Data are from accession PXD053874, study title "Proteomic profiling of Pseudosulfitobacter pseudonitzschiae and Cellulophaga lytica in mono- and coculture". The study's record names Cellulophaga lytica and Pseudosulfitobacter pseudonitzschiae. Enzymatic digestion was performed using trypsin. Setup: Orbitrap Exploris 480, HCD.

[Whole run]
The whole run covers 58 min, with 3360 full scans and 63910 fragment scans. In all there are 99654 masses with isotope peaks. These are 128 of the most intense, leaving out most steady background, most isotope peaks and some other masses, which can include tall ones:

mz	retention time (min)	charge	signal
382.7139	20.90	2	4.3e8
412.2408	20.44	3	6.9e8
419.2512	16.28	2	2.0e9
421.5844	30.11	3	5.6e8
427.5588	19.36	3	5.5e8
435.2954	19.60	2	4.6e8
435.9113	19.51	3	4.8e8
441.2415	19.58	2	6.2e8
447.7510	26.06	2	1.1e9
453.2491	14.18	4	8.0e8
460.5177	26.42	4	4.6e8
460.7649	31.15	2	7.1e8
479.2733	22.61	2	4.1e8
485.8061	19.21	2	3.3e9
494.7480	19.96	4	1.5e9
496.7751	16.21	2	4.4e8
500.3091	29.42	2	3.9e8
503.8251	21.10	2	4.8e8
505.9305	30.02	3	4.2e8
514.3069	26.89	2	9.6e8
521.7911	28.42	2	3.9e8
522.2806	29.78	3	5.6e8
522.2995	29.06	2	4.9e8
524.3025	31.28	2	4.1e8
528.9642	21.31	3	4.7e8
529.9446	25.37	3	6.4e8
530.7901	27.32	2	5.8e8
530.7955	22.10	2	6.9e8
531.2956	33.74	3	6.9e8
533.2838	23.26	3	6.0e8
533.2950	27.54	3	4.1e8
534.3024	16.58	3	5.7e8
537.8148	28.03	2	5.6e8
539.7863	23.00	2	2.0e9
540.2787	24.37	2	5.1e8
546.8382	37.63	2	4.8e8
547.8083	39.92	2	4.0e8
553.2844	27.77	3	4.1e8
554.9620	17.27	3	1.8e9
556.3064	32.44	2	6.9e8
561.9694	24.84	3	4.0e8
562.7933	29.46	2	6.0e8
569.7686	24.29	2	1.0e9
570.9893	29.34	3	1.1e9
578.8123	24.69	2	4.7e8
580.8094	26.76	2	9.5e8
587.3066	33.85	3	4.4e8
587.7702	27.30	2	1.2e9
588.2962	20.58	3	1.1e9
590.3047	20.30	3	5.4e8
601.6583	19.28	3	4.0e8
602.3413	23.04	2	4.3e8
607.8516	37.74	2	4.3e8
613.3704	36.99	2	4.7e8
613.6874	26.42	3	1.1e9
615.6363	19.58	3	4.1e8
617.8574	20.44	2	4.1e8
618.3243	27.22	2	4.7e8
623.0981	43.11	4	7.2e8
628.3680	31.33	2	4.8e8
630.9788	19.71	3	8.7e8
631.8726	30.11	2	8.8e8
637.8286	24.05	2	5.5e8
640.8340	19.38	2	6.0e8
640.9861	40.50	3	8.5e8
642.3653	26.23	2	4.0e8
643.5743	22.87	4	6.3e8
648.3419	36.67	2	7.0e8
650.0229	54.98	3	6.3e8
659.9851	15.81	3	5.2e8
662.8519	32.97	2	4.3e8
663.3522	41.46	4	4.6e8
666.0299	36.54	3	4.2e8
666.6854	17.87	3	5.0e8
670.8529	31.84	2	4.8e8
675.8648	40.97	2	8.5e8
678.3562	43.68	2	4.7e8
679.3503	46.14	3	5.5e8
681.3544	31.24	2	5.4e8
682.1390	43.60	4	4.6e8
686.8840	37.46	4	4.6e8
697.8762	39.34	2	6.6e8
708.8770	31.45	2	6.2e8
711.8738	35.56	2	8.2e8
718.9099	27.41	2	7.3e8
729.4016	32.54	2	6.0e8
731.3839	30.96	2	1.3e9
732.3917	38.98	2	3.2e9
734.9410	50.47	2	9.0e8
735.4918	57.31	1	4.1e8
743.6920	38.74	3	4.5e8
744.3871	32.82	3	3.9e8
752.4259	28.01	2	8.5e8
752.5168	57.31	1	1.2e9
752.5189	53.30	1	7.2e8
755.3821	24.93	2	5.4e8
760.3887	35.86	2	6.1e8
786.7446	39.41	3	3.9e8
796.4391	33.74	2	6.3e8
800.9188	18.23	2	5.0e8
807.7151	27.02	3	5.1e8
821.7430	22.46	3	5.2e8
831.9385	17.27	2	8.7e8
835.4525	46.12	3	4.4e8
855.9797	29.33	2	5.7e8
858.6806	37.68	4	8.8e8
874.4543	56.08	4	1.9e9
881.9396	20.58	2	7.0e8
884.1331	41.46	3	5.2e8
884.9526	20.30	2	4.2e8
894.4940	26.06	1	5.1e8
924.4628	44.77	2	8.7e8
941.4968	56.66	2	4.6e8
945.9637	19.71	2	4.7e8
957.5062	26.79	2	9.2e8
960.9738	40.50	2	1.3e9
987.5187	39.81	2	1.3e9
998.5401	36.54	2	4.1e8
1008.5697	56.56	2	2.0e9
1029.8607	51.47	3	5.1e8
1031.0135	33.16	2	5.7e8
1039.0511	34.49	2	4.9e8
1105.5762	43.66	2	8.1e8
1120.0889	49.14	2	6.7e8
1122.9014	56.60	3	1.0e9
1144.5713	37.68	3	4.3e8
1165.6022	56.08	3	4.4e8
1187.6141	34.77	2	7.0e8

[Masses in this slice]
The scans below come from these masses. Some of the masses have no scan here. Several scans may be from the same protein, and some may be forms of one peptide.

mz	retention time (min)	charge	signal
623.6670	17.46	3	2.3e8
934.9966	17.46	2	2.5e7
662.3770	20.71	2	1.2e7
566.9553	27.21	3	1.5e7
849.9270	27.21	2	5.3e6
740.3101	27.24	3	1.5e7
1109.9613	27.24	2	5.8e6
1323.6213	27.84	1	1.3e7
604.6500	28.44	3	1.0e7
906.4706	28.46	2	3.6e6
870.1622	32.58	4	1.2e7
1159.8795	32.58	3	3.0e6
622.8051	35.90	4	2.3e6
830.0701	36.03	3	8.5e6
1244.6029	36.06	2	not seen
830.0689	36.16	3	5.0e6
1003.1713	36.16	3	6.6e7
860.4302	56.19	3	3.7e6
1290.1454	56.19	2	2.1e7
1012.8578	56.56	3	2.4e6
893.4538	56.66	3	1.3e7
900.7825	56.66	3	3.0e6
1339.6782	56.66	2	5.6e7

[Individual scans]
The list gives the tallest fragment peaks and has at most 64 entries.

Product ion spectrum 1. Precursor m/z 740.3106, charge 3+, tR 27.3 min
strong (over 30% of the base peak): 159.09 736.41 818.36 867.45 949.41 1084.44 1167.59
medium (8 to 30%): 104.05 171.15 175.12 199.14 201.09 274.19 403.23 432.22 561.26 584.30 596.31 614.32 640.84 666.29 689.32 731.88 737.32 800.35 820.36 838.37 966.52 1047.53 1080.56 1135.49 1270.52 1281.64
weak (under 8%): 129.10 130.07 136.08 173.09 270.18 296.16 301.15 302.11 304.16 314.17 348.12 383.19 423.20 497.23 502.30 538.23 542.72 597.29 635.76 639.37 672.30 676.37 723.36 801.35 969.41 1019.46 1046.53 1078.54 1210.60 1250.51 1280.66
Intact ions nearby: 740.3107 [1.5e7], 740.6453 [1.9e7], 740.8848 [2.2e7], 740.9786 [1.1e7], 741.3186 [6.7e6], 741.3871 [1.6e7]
Ions assigned:
- M immonium, 104.05
- W immonium, 159.09
- int. AT, 173.09
- y1, 175.12
- int. GAAT, 301.15
- int. DW, 302.11
- y2, 304.16
- int. TMD, 348.12
- b4, 423.20
- y3, 432.22
- b5, 538.23
- b11(2+), 542.72
- y4, 561.26
- b12(2+), 635.76
- b7, 666.29
- y5-NH3, 672.30
- y5, 689.32
- b8, 737.32
- y6-H2O, 800.35
- y6-NH3, 801.35
- y6, 818.36
- b9-H2O, 820.36
- b9, 838.37
- y7, 949.41
- b10, 969.41
- b11, 1084.44
- y8, 1135.49
- y9, 1250.51
- b12, 1270.52
First choice: GEVHDGAATMDWMEQEQER
Chance of being right: 99%
Protein: Elongation factor G (fusA, F0REZ0)

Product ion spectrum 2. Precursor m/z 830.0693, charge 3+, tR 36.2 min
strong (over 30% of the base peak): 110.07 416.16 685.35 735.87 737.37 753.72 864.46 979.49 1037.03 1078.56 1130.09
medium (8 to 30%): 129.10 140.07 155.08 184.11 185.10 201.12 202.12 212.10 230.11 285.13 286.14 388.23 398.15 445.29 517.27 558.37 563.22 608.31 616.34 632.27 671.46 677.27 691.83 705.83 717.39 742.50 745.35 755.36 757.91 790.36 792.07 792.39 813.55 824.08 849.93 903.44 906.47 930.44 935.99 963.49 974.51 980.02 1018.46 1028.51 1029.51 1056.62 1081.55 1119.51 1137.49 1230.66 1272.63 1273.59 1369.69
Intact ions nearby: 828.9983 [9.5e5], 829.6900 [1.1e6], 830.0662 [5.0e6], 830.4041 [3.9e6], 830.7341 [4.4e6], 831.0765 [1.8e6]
Ions assigned:
- H immonium, 110.07
- int. PG, 155.08
- int. TV, 201.12
- int. HF, 285.13
- y3, 388.23
- b3-H2O, 398.15
- b3, 416.16
- y4, 517.27
- b4, 563.22
- y10(2+), 608.31
- y5, 616.34
- b5, 677.27
- y12(2+), 685.35
- b12(2+), 705.83
- y6, 717.39
- y13(2+), 735.87
- y19(3+), 737.37
- b13(2+), 755.36
- b6, 790.36
- y15(2+), 849.93
- y7, 864.46
- b7, 903.44
- y16(2+), 906.47
- y17(2+), 963.49
- y8, 979.49
- b8, 1018.46
- y18-NH3(2+), 1028.51
- y18(2+), 1037.03
- y9, 1078.56
- b9, 1119.51
- y11, 1272.63
- b11, 1273.59
- y12, 1369.69
First choice: DYHFNIIDTPGHVDFTVEVNR
Chance of being right: 99%
Protein: Elongation factor G (fusA, F0REZ0)

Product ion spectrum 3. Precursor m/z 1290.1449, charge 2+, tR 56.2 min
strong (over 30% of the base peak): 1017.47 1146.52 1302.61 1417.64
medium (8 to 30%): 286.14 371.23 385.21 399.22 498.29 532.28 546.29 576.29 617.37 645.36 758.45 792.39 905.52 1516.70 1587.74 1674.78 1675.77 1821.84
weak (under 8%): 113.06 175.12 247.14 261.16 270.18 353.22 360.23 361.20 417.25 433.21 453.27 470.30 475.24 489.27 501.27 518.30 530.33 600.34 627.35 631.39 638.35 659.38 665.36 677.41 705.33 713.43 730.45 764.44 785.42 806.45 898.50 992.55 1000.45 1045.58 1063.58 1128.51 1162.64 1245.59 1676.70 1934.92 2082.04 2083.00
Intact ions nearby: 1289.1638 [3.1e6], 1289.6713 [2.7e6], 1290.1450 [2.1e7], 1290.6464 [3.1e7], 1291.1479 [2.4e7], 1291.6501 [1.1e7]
Ions assigned:
- y1, 175.12
- int. VF, 247.14
- int. FL, 261.16
- int. GLV, 270.18
- b3, 286.14
- int. LVF, 360.23
- y2, 361.20
- a4, 371.23
- int. DGLV, 385.21
- b4, 399.22
- int. GLVF, 417.25
- a5, 470.30
- y3, 475.24
- b5, 498.29
- y4, 576.29
- a6, 617.37
- b6-H2O, 627.35
- b6, 645.36
- y5, 705.33
- a7, 730.45
- b7, 758.45
- b8, 905.52
- b9, 992.55
- y8-NH3, 1000.45
- y8, 1017.47
- b10-H2O, 1045.58
- b10, 1063.58
- y9-H2O, 1128.51
- y9, 1146.52
- b11, 1162.64
- y10, 1245.59
- y11, 1302.61
- y12, 1417.64
- y13, 1516.70
- y14, 1587.74
- y15, 1674.78
- y16, 1821.84
- y17, 1934.92
First choice: LDGLVFLFSAVDGVEPQSETNWR
Chance of being right: 99%
Protein: Elongation factor G (fusA, F0REZ0)

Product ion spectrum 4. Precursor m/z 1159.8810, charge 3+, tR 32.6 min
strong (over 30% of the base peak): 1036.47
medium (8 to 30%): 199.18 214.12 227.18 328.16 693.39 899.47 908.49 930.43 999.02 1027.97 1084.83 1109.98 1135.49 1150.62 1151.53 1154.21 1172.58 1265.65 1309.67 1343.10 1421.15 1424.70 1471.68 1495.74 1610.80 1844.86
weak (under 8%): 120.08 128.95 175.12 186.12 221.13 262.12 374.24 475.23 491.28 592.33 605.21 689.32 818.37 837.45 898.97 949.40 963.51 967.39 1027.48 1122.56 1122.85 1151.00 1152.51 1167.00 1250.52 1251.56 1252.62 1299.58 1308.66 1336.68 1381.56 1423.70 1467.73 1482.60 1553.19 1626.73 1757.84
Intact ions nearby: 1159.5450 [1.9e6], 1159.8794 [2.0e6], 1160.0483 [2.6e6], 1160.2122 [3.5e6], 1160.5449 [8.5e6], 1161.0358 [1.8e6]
Compared with scan 1, this peptide measures about 1258.71 Da heavier. Recurring here: scan 1's y1, y5, y6, y7, y8 and y9.
Ions assigned:
- F immonium, 120.08
- y1, 175.12
- a2, 199.18
- b2, 227.18
- b3, 374.24
- y5, 689.32
- y6, 818.37
- b16(2+), 898.97
- b16(2+) 13C, 899.47
- y7, 949.40
- y16(2+), 967.39
- y19(2+), 1109.98
- y8, 1135.49
- p-NH3(3+), 1154.21
- y9, 1250.52
- y10, 1381.56
- y11, 1482.60
First choice: ILFYTGVSHKIGEVHDGAATMDWMEQEQER
Chance of being right: 90%
Protein: Elongation factor G (fusA, F0REZ0)
Further peaks fit a co-eluting peptide: TFPDYNDMADNKAYLESVAR, charge 2, m/z 1160.53; its peaks: y7 837.45, y8 908.49, y10 1150.62, y11 1265.65, y13 1467.73

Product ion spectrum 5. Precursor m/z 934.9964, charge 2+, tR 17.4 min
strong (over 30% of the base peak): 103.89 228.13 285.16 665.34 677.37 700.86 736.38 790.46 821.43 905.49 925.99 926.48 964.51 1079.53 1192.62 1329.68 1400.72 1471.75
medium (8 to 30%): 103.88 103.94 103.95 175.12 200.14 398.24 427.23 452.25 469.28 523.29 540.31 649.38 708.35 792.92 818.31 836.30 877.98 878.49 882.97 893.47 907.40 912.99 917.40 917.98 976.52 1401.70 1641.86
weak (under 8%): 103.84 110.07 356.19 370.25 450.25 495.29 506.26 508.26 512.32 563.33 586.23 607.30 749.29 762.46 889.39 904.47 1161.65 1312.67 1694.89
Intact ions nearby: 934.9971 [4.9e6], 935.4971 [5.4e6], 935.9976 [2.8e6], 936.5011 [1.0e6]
Ions assigned:
- H immonium, 110.07
- y1, 175.12
- a2, 200.14
- b2, 228.13
- b3, 285.16
- a4, 370.25
- b4, 398.24
- b5-NH3, 452.25
- b5, 469.28
- y4, 506.26
- a6, 512.32
- b6-NH3, 523.29
- b6, 540.31
- y5, 607.30
- a7, 649.38
- y12(2+), 665.34
- b7, 677.37
- y13(2+), 700.86
- y6, 708.35
- y14(2+), 736.38
- a8, 762.46
- b8, 790.46
- y15(2+), 792.92
- y16(2+), 821.43
- y17(2+), 877.98
- y8, 893.47
- b9, 905.49
- p-H2O(2+), 925.99
- p-NH3(2+), 926.48
- y9, 964.51
- b10, 976.52
- y10, 1079.53
- y11, 1192.62
- y12, 1329.68
- y13, 1400.72
- y14, 1471.75
- y16, 1641.86
- b17, 1694.89
First choice: NIGIAAHIDAGKTTTTER
Chance of being right: 99%
Protein: Elongation factor G (fusA, F0REZ0)

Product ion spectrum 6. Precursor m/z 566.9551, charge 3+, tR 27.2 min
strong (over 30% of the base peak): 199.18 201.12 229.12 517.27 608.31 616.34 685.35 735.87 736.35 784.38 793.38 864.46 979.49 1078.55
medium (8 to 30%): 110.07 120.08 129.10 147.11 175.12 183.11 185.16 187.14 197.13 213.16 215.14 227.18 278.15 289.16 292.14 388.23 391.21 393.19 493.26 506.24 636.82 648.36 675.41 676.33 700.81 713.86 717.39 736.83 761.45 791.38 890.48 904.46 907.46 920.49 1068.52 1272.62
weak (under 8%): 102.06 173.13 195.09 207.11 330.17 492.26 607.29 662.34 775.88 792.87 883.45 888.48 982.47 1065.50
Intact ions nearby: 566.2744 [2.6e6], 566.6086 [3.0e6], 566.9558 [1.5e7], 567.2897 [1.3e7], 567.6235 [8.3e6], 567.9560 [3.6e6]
Against scan 2, this peptide measures about 789.34 Da lighter. Recurring here: that scan's y6, y7, y8, y9, y10(2+), y11, y12(2+) and y13(2+). Shifted by that mass: scan 2's b8 to 229.12 (b2 here), b9 to 330.17 (b3 here).
Ions assigned:
- E immonium, 102.06
- H immonium, 110.07
- F immonium, 120.08
- y1, 175.12
- int. GH, 195.09
- a2, 201.12
- b2, 229.12
- y2, 289.16
- int. PGH, 292.14
- b3, 330.17
- y3, 388.23
- int. PGHV, 391.21
- int. TPGH, 393.19
- int. PGHVD, 506.24
- y4, 517.27
- y10(2+), 608.31
- y5, 616.34
- y11(2+), 636.82
- y12-H2O(2+), 676.33
- y12(2+), 685.35
- y6, 717.39
- y13(2+), 735.87
- y14-H2O(2+), 784.38
- y14(2+), 793.38
- y7, 864.46
- y8, 979.49
- b9, 982.47
- b10-H2O, 1065.50
- y9, 1078.55
- y11, 1272.62
First choice: IDTPGHVDFTVEVNR
Chance of being right: 99%
Protein: Elongation factor G (fusA, F0REZ0)

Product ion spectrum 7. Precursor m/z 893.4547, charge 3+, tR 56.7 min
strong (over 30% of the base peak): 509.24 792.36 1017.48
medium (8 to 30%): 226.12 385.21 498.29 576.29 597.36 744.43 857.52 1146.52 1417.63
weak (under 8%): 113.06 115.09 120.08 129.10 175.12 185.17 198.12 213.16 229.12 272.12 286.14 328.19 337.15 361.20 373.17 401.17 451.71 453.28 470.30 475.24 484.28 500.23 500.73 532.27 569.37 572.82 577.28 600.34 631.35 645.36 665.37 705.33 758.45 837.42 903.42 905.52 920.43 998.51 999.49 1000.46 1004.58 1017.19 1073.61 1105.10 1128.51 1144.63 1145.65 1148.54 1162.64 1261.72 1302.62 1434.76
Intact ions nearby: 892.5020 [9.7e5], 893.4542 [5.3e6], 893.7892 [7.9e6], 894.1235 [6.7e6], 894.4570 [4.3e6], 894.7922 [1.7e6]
Against scan 3, the neutral mass is about 99.07 Da heavier. Shared peaks include scan 3's y2, y3, y4, y5, y8, y9, y11 and y12. Shifted by that mass: that scan's b3 to 385.21 (b4 here), b4 to 498.29 (b5 here), b5 to 597.36 (b6 here), b6 to 744.43 (b7 here), b7 to 857.52 (b8 here).
Ions assigned:
- F immonium, 120.08
- y1, 175.12
- a2, 185.17
- int. PQ-CO, 198.12
- b2, 213.16
- int. PQ, 226.12
- int. LD, 229.12
- int. VDG, 272.12
- int. LDG, 286.14
- b3, 328.19
- y2, 361.20
- b4, 385.21
- int. DGVE, 401.17
- y7-H2O(2+), 451.71
- a5, 470.30
- y3, 475.24
- b5, 498.29
- y8-H2O(2+), 500.23
- y8-NH3(2+), 500.73
- y8(2+), 509.24
- a6, 569.37
- y4, 576.29
- b6, 597.36
- y5, 705.33
- b7, 744.43
- y6, 792.36
- b8, 857.52
- y7, 920.43
- y8-NH3, 1000.46
- b9, 1004.58
- y8, 1017.48
- b10-H2O, 1073.61
- y9-H2O, 1128.51
- b11-H2O, 1144.63
- y9, 1146.52
- b11, 1162.64
- b12, 1261.72
- y11, 1302.62
- y12, 1417.63
First choice: VLDGLVFLFSAVDGVEPQSETNWR
Chance of being right: 99%
Protein: Elongation factor G (fusA, F0REZ0)

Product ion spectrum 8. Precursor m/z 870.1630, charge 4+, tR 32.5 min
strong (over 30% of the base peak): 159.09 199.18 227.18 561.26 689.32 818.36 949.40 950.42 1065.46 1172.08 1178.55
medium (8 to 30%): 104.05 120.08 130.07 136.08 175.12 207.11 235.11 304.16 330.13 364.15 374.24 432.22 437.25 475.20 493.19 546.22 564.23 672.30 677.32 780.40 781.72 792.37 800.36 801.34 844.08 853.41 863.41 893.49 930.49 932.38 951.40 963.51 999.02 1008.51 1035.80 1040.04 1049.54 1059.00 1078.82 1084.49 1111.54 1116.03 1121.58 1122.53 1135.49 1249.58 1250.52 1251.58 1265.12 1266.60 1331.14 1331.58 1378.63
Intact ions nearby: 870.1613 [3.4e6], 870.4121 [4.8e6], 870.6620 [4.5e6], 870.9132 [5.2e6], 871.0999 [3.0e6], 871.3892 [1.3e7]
The same neutral mass as scan 4, at another charge and at about the same time. Shared peaks include that scan's b2, b3, y1, y5, y6, y7, y8 and y9.
Ions assigned:
- M immonium, 104.05
- F immonium, 120.08
- Y immonium, 136.08
- W immonium, 159.09
- y1, 175.12
- a2, 199.18
- b2, 227.18
- y2, 304.16
- b3, 374.24
- y3, 432.22
- y4, 561.26
- y5-NH3, 672.30
- y5, 689.32
- b22(3+), 781.72
- y6-H2O, 800.36
- y6-NH3, 801.34
- y6, 818.36
- y7-NH3, 932.38
- y7, 949.40
- b20-H2O(2+), 1040.04
- y28(3+), 1084.49
- y8, 1135.49
- b22(2+), 1172.08
- y9, 1250.52
- b23(2+), 1265.12
First choice: ILFYTGVSHKIGEVHDGAATMDWMEQEQER
Chance of being right: 90%
Protein: Elongation factor G (fusA, F0REZ0)

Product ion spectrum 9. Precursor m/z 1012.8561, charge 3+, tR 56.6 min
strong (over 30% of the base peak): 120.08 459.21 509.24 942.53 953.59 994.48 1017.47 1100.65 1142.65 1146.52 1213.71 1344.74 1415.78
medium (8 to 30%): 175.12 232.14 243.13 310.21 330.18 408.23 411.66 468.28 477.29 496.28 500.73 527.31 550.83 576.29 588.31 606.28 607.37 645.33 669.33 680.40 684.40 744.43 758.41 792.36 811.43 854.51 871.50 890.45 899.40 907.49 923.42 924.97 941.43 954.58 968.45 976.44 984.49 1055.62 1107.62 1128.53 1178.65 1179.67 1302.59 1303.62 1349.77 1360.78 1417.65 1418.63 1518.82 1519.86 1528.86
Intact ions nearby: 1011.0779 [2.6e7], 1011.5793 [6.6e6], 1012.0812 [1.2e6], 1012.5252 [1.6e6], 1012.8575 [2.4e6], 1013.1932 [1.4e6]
Ions assigned:
- F immonium, 120.08
- y1, 175.12
- int. FLF, 408.23
- b9-H2O(2+), 468.28
- b9(2+), 477.29
- y8-NH3(2+), 500.73
- y8(2+), 509.24
- b10(2+), 550.83
- y4, 576.29
- b11(2+), 607.37
- b6, 684.40
- y6, 792.36
- b8, 854.51
- b9, 953.59
- y8, 1017.47
- b10, 1100.65
- y9, 1146.52
- b11, 1213.71
- y11, 1302.59
- b12, 1360.78
- y12, 1417.65
First choice: SLRVLDGLVFLFSAVDGVEPQSETNWR selected as M+2
Chance of being right: 90%
Protein: Elongation factor G (fusA, F0REZ0)

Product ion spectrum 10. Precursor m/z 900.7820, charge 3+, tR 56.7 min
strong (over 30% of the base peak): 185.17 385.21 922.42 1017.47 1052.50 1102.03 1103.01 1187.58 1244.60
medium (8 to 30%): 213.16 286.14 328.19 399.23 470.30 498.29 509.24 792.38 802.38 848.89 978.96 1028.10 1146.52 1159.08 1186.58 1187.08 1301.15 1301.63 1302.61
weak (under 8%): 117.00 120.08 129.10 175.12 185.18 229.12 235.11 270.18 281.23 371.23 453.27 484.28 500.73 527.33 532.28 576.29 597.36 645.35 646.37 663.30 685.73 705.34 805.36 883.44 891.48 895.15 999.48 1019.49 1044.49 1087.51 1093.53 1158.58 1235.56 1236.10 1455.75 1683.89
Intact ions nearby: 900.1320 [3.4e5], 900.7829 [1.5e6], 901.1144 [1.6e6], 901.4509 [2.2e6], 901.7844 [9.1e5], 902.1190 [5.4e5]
Relative to scan 7, the neutral mass is about 21.98 Da heavier. Shared peaks include scan 7's y1, y4, y5, y6, y8, y8(2+), y9 and y11.
Ions assigned:
- F immonium, 120.08
- y1, 175.12
- a2, 185.17
- b2, 213.16
- int. LD, 229.12
- int. FS, 235.11
- int. GLV, 270.18
- int. LDG, 286.14
- b3, 328.19
- b4, 385.21
- int. LDGL, 399.23
- a5, 470.30
- b5, 498.29
- y8-NH3(2+), 500.73
- y8(2+), 509.24
- y4, 576.29
- b6, 597.36
- y5, 705.34
- y6, 792.38
- y14(2+), 805.36
- y15(2+), 848.89
- y16(2+), 922.42
- y17(2+), 978.96
- y8-H2O, 999.48
- y8, 1017.47
- y18(2+), 1052.50
- y19-NH3(2+), 1093.53
- y19(2+), 1102.03
- y9, 1146.52
- y20(2+), 1158.58
- y20(2+) 13C, 1159.08
- y21(2+), 1187.08
- y21(2+) 13C, 1187.58
- y22-NH3(2+), 1236.10
- y22(2+), 1244.60
- y23(2+), 1301.15
- y11, 1302.61
- b14, 1455.75
- b16, 1683.89
First choice: VLDGLVFLFSAVDGVEPQSETNWR, carrying a sodium ion in place of a proton (+21.982 Da) at an undetermined site
Chance of being right: 90%
Protein: Elongation factor G (fusA, F0REZ0)

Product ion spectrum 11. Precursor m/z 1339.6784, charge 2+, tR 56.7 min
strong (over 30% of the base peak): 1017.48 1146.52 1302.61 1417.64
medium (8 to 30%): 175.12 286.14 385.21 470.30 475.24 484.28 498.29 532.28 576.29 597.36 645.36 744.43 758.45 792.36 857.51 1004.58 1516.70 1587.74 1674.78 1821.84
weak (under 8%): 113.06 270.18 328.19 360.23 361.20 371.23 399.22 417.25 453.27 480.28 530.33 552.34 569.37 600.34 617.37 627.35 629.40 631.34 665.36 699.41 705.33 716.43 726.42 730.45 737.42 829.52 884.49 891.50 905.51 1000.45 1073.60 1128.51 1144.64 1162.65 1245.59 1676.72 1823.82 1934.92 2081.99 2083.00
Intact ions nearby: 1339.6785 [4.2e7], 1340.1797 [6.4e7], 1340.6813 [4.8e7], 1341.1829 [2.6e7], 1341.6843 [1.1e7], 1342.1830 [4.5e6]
Same neutral mass as scan 7, in a different charge state and at about the same time. Recurring here: that scan's y3, y4, y5, y6, y8, y9, y11 and y12.
Ions assigned:
- y1, 175.12
- int. GLV, 270.18
- int. LDG, 286.14
- b3, 328.19
- int. LVF, 360.23
- y2, 361.20
- b4, 385.21
- int. LDGL, 399.22
- int. GLVF, 417.25
- a5, 470.30
- y3, 475.24
- b5-H2O, 480.28
- b5, 498.29
- a6, 569.37
- y4, 576.29
- b6, 597.36
- y5, 705.33
- a7, 716.43
- b7-H2O, 726.42
- b7, 744.43
- y6, 792.36
- a8, 829.52
- b8, 857.51
- y8-NH3, 1000.45
- b9, 1004.58
- y8, 1017.48
- b10-H2O, 1073.60
- y9-H2O, 1128.51
- b11-H2O, 1144.64
- y9, 1146.52
- b11, 1162.65
- y10, 1245.59
- y11, 1302.61
- y12, 1417.64
- y13, 1516.70
- y14, 1587.74
- y15, 1674.78
- y16, 1821.84
- y17, 1934.92
- y18, 2081.99
- y18 13C, 2083.00
First choice: VLDGLVFLFSAVDGVEPQSETNWR
Chance of being right: 99%
Protein: Elongation factor G (fusA, F0REZ0)

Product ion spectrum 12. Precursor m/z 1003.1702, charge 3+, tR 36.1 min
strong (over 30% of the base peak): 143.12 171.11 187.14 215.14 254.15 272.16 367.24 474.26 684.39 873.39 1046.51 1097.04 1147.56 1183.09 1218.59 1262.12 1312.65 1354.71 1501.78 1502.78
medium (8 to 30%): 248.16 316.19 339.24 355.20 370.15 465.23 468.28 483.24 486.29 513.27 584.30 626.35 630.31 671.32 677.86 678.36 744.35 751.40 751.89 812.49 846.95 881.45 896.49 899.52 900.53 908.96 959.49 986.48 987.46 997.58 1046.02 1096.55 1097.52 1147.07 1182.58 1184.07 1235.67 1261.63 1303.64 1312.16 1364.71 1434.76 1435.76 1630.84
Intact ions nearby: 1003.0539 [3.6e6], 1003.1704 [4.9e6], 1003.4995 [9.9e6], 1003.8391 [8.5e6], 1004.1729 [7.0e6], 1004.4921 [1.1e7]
Ions assigned:
- a2, 143.12
- b2, 171.11
- int. IT-CO, 187.14
- int. IT, 215.14
- y2, 248.16
- b3-H2O, 254.15
- b3, 272.16
- int. TIT, 316.19
- int. KPL, 339.24
- b4-H2O, 367.24
- b5-H2O, 468.28
- y4, 474.26
- b5, 486.29
- b7-H2O, 626.35
- y12(2+), 677.86
- y12(2+) 13C, 678.36
- y6, 684.39
- y13(2+), 751.40
- y7, 812.49
- y9, 997.58
- y17(2+), 1046.02
- y18(2+), 1096.55
- y19(2+), 1147.07
- y19(2+) 13C, 1147.56
- y20(2+), 1182.58
- y23-NH3(2+), 1303.64
- y12, 1354.71
- y13, 1501.78
- y13 13C, 1502.78
First choice: GITITSAATTC[+71.0371]TWQFPMENAKPLPETK
Chance of being right: 90%
Protein: Elongation factor G (fusA, F0REZ0)

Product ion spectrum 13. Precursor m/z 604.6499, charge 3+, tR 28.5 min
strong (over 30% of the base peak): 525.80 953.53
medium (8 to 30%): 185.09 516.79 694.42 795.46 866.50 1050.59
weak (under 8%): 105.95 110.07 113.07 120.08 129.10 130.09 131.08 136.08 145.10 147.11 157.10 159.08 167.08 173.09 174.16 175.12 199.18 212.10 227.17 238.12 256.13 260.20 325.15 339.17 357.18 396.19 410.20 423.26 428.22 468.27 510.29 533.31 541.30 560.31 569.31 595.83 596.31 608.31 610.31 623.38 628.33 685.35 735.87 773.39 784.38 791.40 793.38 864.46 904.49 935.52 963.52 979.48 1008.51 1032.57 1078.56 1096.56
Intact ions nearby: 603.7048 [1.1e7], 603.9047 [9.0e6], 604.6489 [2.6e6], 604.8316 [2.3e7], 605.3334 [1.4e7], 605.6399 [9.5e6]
Compared with scan 6, the neutral mass is about 113.08 Da heavier. Shared peaks include that scan's y1, y7, y8, y9, y10(2+), y12(2+), y13(2+) and y14(2+).
Ions assigned:
- H immonium, 110.07
- F immonium, 120.08
- y1, 175.12
- a2, 199.18
- b2, 227.17
- y10(2+), 608.31
- y12(2+), 685.35
- y13(2+), 735.87
- y14-H2O(2+), 784.38
- y14(2+), 793.38
- y7, 864.46
- y8, 979.48
- y9, 1078.56
First choice: IIDTPGHVDFTVEVNR
Chance of being right: 90%
Protein: Elongation factor G (fusA, F0REZ0)

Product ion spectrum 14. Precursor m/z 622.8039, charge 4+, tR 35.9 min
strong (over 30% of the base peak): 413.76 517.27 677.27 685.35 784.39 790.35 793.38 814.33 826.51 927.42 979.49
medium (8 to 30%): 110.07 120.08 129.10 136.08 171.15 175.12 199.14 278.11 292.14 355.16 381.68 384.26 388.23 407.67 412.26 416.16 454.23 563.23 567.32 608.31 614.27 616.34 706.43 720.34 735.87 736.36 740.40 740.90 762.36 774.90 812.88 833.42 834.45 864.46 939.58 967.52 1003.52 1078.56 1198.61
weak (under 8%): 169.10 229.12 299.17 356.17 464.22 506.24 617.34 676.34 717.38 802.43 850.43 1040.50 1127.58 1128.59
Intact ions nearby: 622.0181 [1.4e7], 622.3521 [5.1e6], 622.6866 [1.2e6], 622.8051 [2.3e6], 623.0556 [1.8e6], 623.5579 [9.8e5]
The same neutral mass as scan 2, in a different charge state and at about the same time. The peaks in common include scan 2's y5, y6, y7, y8, y9, y10(2+), y12(2+) and y13(2+).
Ions assigned:
- H immonium, 110.07
- F immonium, 120.08
- Y immonium, 136.08
- y1, 175.12
- int. ID, 229.12
- int. PGH, 292.14
- y3, 388.23
- b3, 416.16
- int. PGHVD, 506.24
- y4, 517.27
- b4, 563.23
- y10(2+), 608.31
- y5, 616.34
- y12-H2O(2+), 676.34
- b5, 677.27
- y12(2+), 685.35
- y6, 717.38
- y13(2+), 735.87
- a6, 762.36
- b6, 790.35
- y14(2+), 793.38
- b14(2+), 812.88
- y7, 864.46
- y8, 979.49
- y9, 1078.56
First choice: DYHFNIIDTPGHVDFTVEVNR
Chance of being right: 99%
Protein: Elongation factor G (fusA, F0REZ0)

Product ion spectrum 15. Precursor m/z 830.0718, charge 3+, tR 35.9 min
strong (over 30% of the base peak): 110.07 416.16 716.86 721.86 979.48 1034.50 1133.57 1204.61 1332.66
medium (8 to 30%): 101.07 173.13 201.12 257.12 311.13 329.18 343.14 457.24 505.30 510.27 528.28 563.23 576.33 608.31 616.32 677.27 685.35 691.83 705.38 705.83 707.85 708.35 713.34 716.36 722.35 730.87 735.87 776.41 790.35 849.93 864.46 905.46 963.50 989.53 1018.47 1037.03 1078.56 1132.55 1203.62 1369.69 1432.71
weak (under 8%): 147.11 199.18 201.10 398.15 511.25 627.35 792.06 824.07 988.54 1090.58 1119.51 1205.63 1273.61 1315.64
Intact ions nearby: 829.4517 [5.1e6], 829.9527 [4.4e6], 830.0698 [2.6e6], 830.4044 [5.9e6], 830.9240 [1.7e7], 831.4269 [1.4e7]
Same neutral mass as scan 14, in a different charge state and at about the same time. The peaks in common include that scan's b5, b6, y7, y8, y9, y10(2+), y12(2+) and y13(2+).
Ions assigned:
- H immonium, 110.07
- b3-H2O, 398.15
- b3, 416.16
- b4, 563.23
- y10(2+), 608.31
- b5, 677.27
- y12(2+), 685.35
- b12(2+), 705.83
- y13(2+), 735.87
- b6, 790.35
- p-H2O(3+), 824.07
- y15(2+), 849.93
- y7, 864.46
- y17(2+), 963.50
- y8, 979.48
- b8, 1018.47
- y18(2+), 1037.03
- y9, 1078.56
- b9, 1119.51
- y12, 1369.69
First choice: DYHFNIIDTPGHVDFTVEVNR
Chance of being right: 99%
Protein: Elongation factor G (fusA, F0REZ0)
Further peaks fit a co-eluting peptide: SIQQAVEEAEATSGLK, charge 2, m/z 830.92; its peaks: y1 147.11, b2 201.12, b3 329.18, b4 457.24, y5 505.30, b5 528.28, y6 576.33, b6 627.35, y7 705.38, y8 776.41, y9 905.46, y10 1034.50, y11 1133.57, y12 1204.61, y13 1332.66

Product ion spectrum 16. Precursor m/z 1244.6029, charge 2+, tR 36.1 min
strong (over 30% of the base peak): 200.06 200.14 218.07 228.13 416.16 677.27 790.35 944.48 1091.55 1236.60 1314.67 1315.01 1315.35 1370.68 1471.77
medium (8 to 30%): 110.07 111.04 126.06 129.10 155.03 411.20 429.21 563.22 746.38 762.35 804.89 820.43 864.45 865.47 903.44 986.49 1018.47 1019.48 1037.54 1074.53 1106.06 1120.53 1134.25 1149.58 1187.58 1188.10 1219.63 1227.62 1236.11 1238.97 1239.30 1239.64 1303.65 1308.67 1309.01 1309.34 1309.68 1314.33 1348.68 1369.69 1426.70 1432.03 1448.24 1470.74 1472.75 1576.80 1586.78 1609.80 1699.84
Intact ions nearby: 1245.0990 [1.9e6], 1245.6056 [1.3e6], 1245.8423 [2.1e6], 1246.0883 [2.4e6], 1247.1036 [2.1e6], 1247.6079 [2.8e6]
The same neutral mass as scan 15, in a different charge state and at about the same time. The peaks in common include scan 15's b3, b4, b5, b6, b8, y7 and y12.
Ions assigned:
- H immonium, 110.07
- b3, 416.16
- b4, 563.22
- b5, 677.27
- a6, 762.35
- b6, 790.35
- y7, 864.45
- b7, 903.44
- b8, 1018.47
- y12, 1369.69
- y13, 1470.74
First choice: DYHFNIIDTPGHVDFTVEVNR
Chance of being right: 90%
Protein: Elongation factor G (fusA, F0REZ0)

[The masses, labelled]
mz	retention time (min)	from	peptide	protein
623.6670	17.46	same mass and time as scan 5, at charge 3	NIGIAAHIDAGKTTTTER	fusA
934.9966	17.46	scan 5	NIGIAAHIDAGKTTTTER	fusA
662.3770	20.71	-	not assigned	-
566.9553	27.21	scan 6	IDTPGHVDFTVEVNR	fusA
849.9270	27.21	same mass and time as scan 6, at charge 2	IDTPGHVDFTVEVNR	fusA
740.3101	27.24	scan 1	GEVHDGAATMDWMEQEQER	fusA
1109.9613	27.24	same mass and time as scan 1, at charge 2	GEVHDGAATMDWMEQEQER	fusA
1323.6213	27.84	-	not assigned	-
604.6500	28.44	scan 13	IIDTPGHVDFTVEVNR	fusA
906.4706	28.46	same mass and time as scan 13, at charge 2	IIDTPGHVDFTVEVNR	fusA
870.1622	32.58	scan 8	ILFYTGVSHKIGEVHDGAATMDWMEQEQER	fusA
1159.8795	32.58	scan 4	ILFYTGVSHKIGEVHDGAATMDWMEQEQER	fusA
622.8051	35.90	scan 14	DYHFNIIDTPGHVDFTVEVNR	fusA
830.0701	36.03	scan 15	DYHFNIIDTPGHVDFTVEVNR	fusA
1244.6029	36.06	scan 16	DYHFNIIDTPGHVDFTVEVNR	fusA
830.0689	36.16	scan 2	DYHFNIIDTPGHVDFTVEVNR	fusA
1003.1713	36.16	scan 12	GITITSAATTC[+71.0371]TWQFPMENAKPLPETK	fusA
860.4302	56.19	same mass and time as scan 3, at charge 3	LDGLVFLFSAVDGVEPQSETNWR	fusA
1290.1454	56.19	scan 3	LDGLVFLFSAVDGVEPQSETNWR	fusA
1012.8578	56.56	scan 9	SLRVLDGLVFLFSAVDGVEPQSETNWR selected as M+2	fusA
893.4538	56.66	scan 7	VLDGLVFLFSAVDGVEPQSETNWR	fusA
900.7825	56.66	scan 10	VLDGLVFLFSAVDGVEPQSETNWR and a sodium ion in place of a proton (+21.982 Da), position not fixed by the fragments	fusA
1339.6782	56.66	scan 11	VLDGLVFLFSAVDGVEPQSETNWR	fusA

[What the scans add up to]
- Scans 1, 2, 3, 4, 5, 6, 7, 8, 9, 10, 11, 12, 13, 14, 15 and 16: 10 peptides of Elongation factor G (fusA, F0REZ0). These scans cover residues 10-132 of its 710 residues.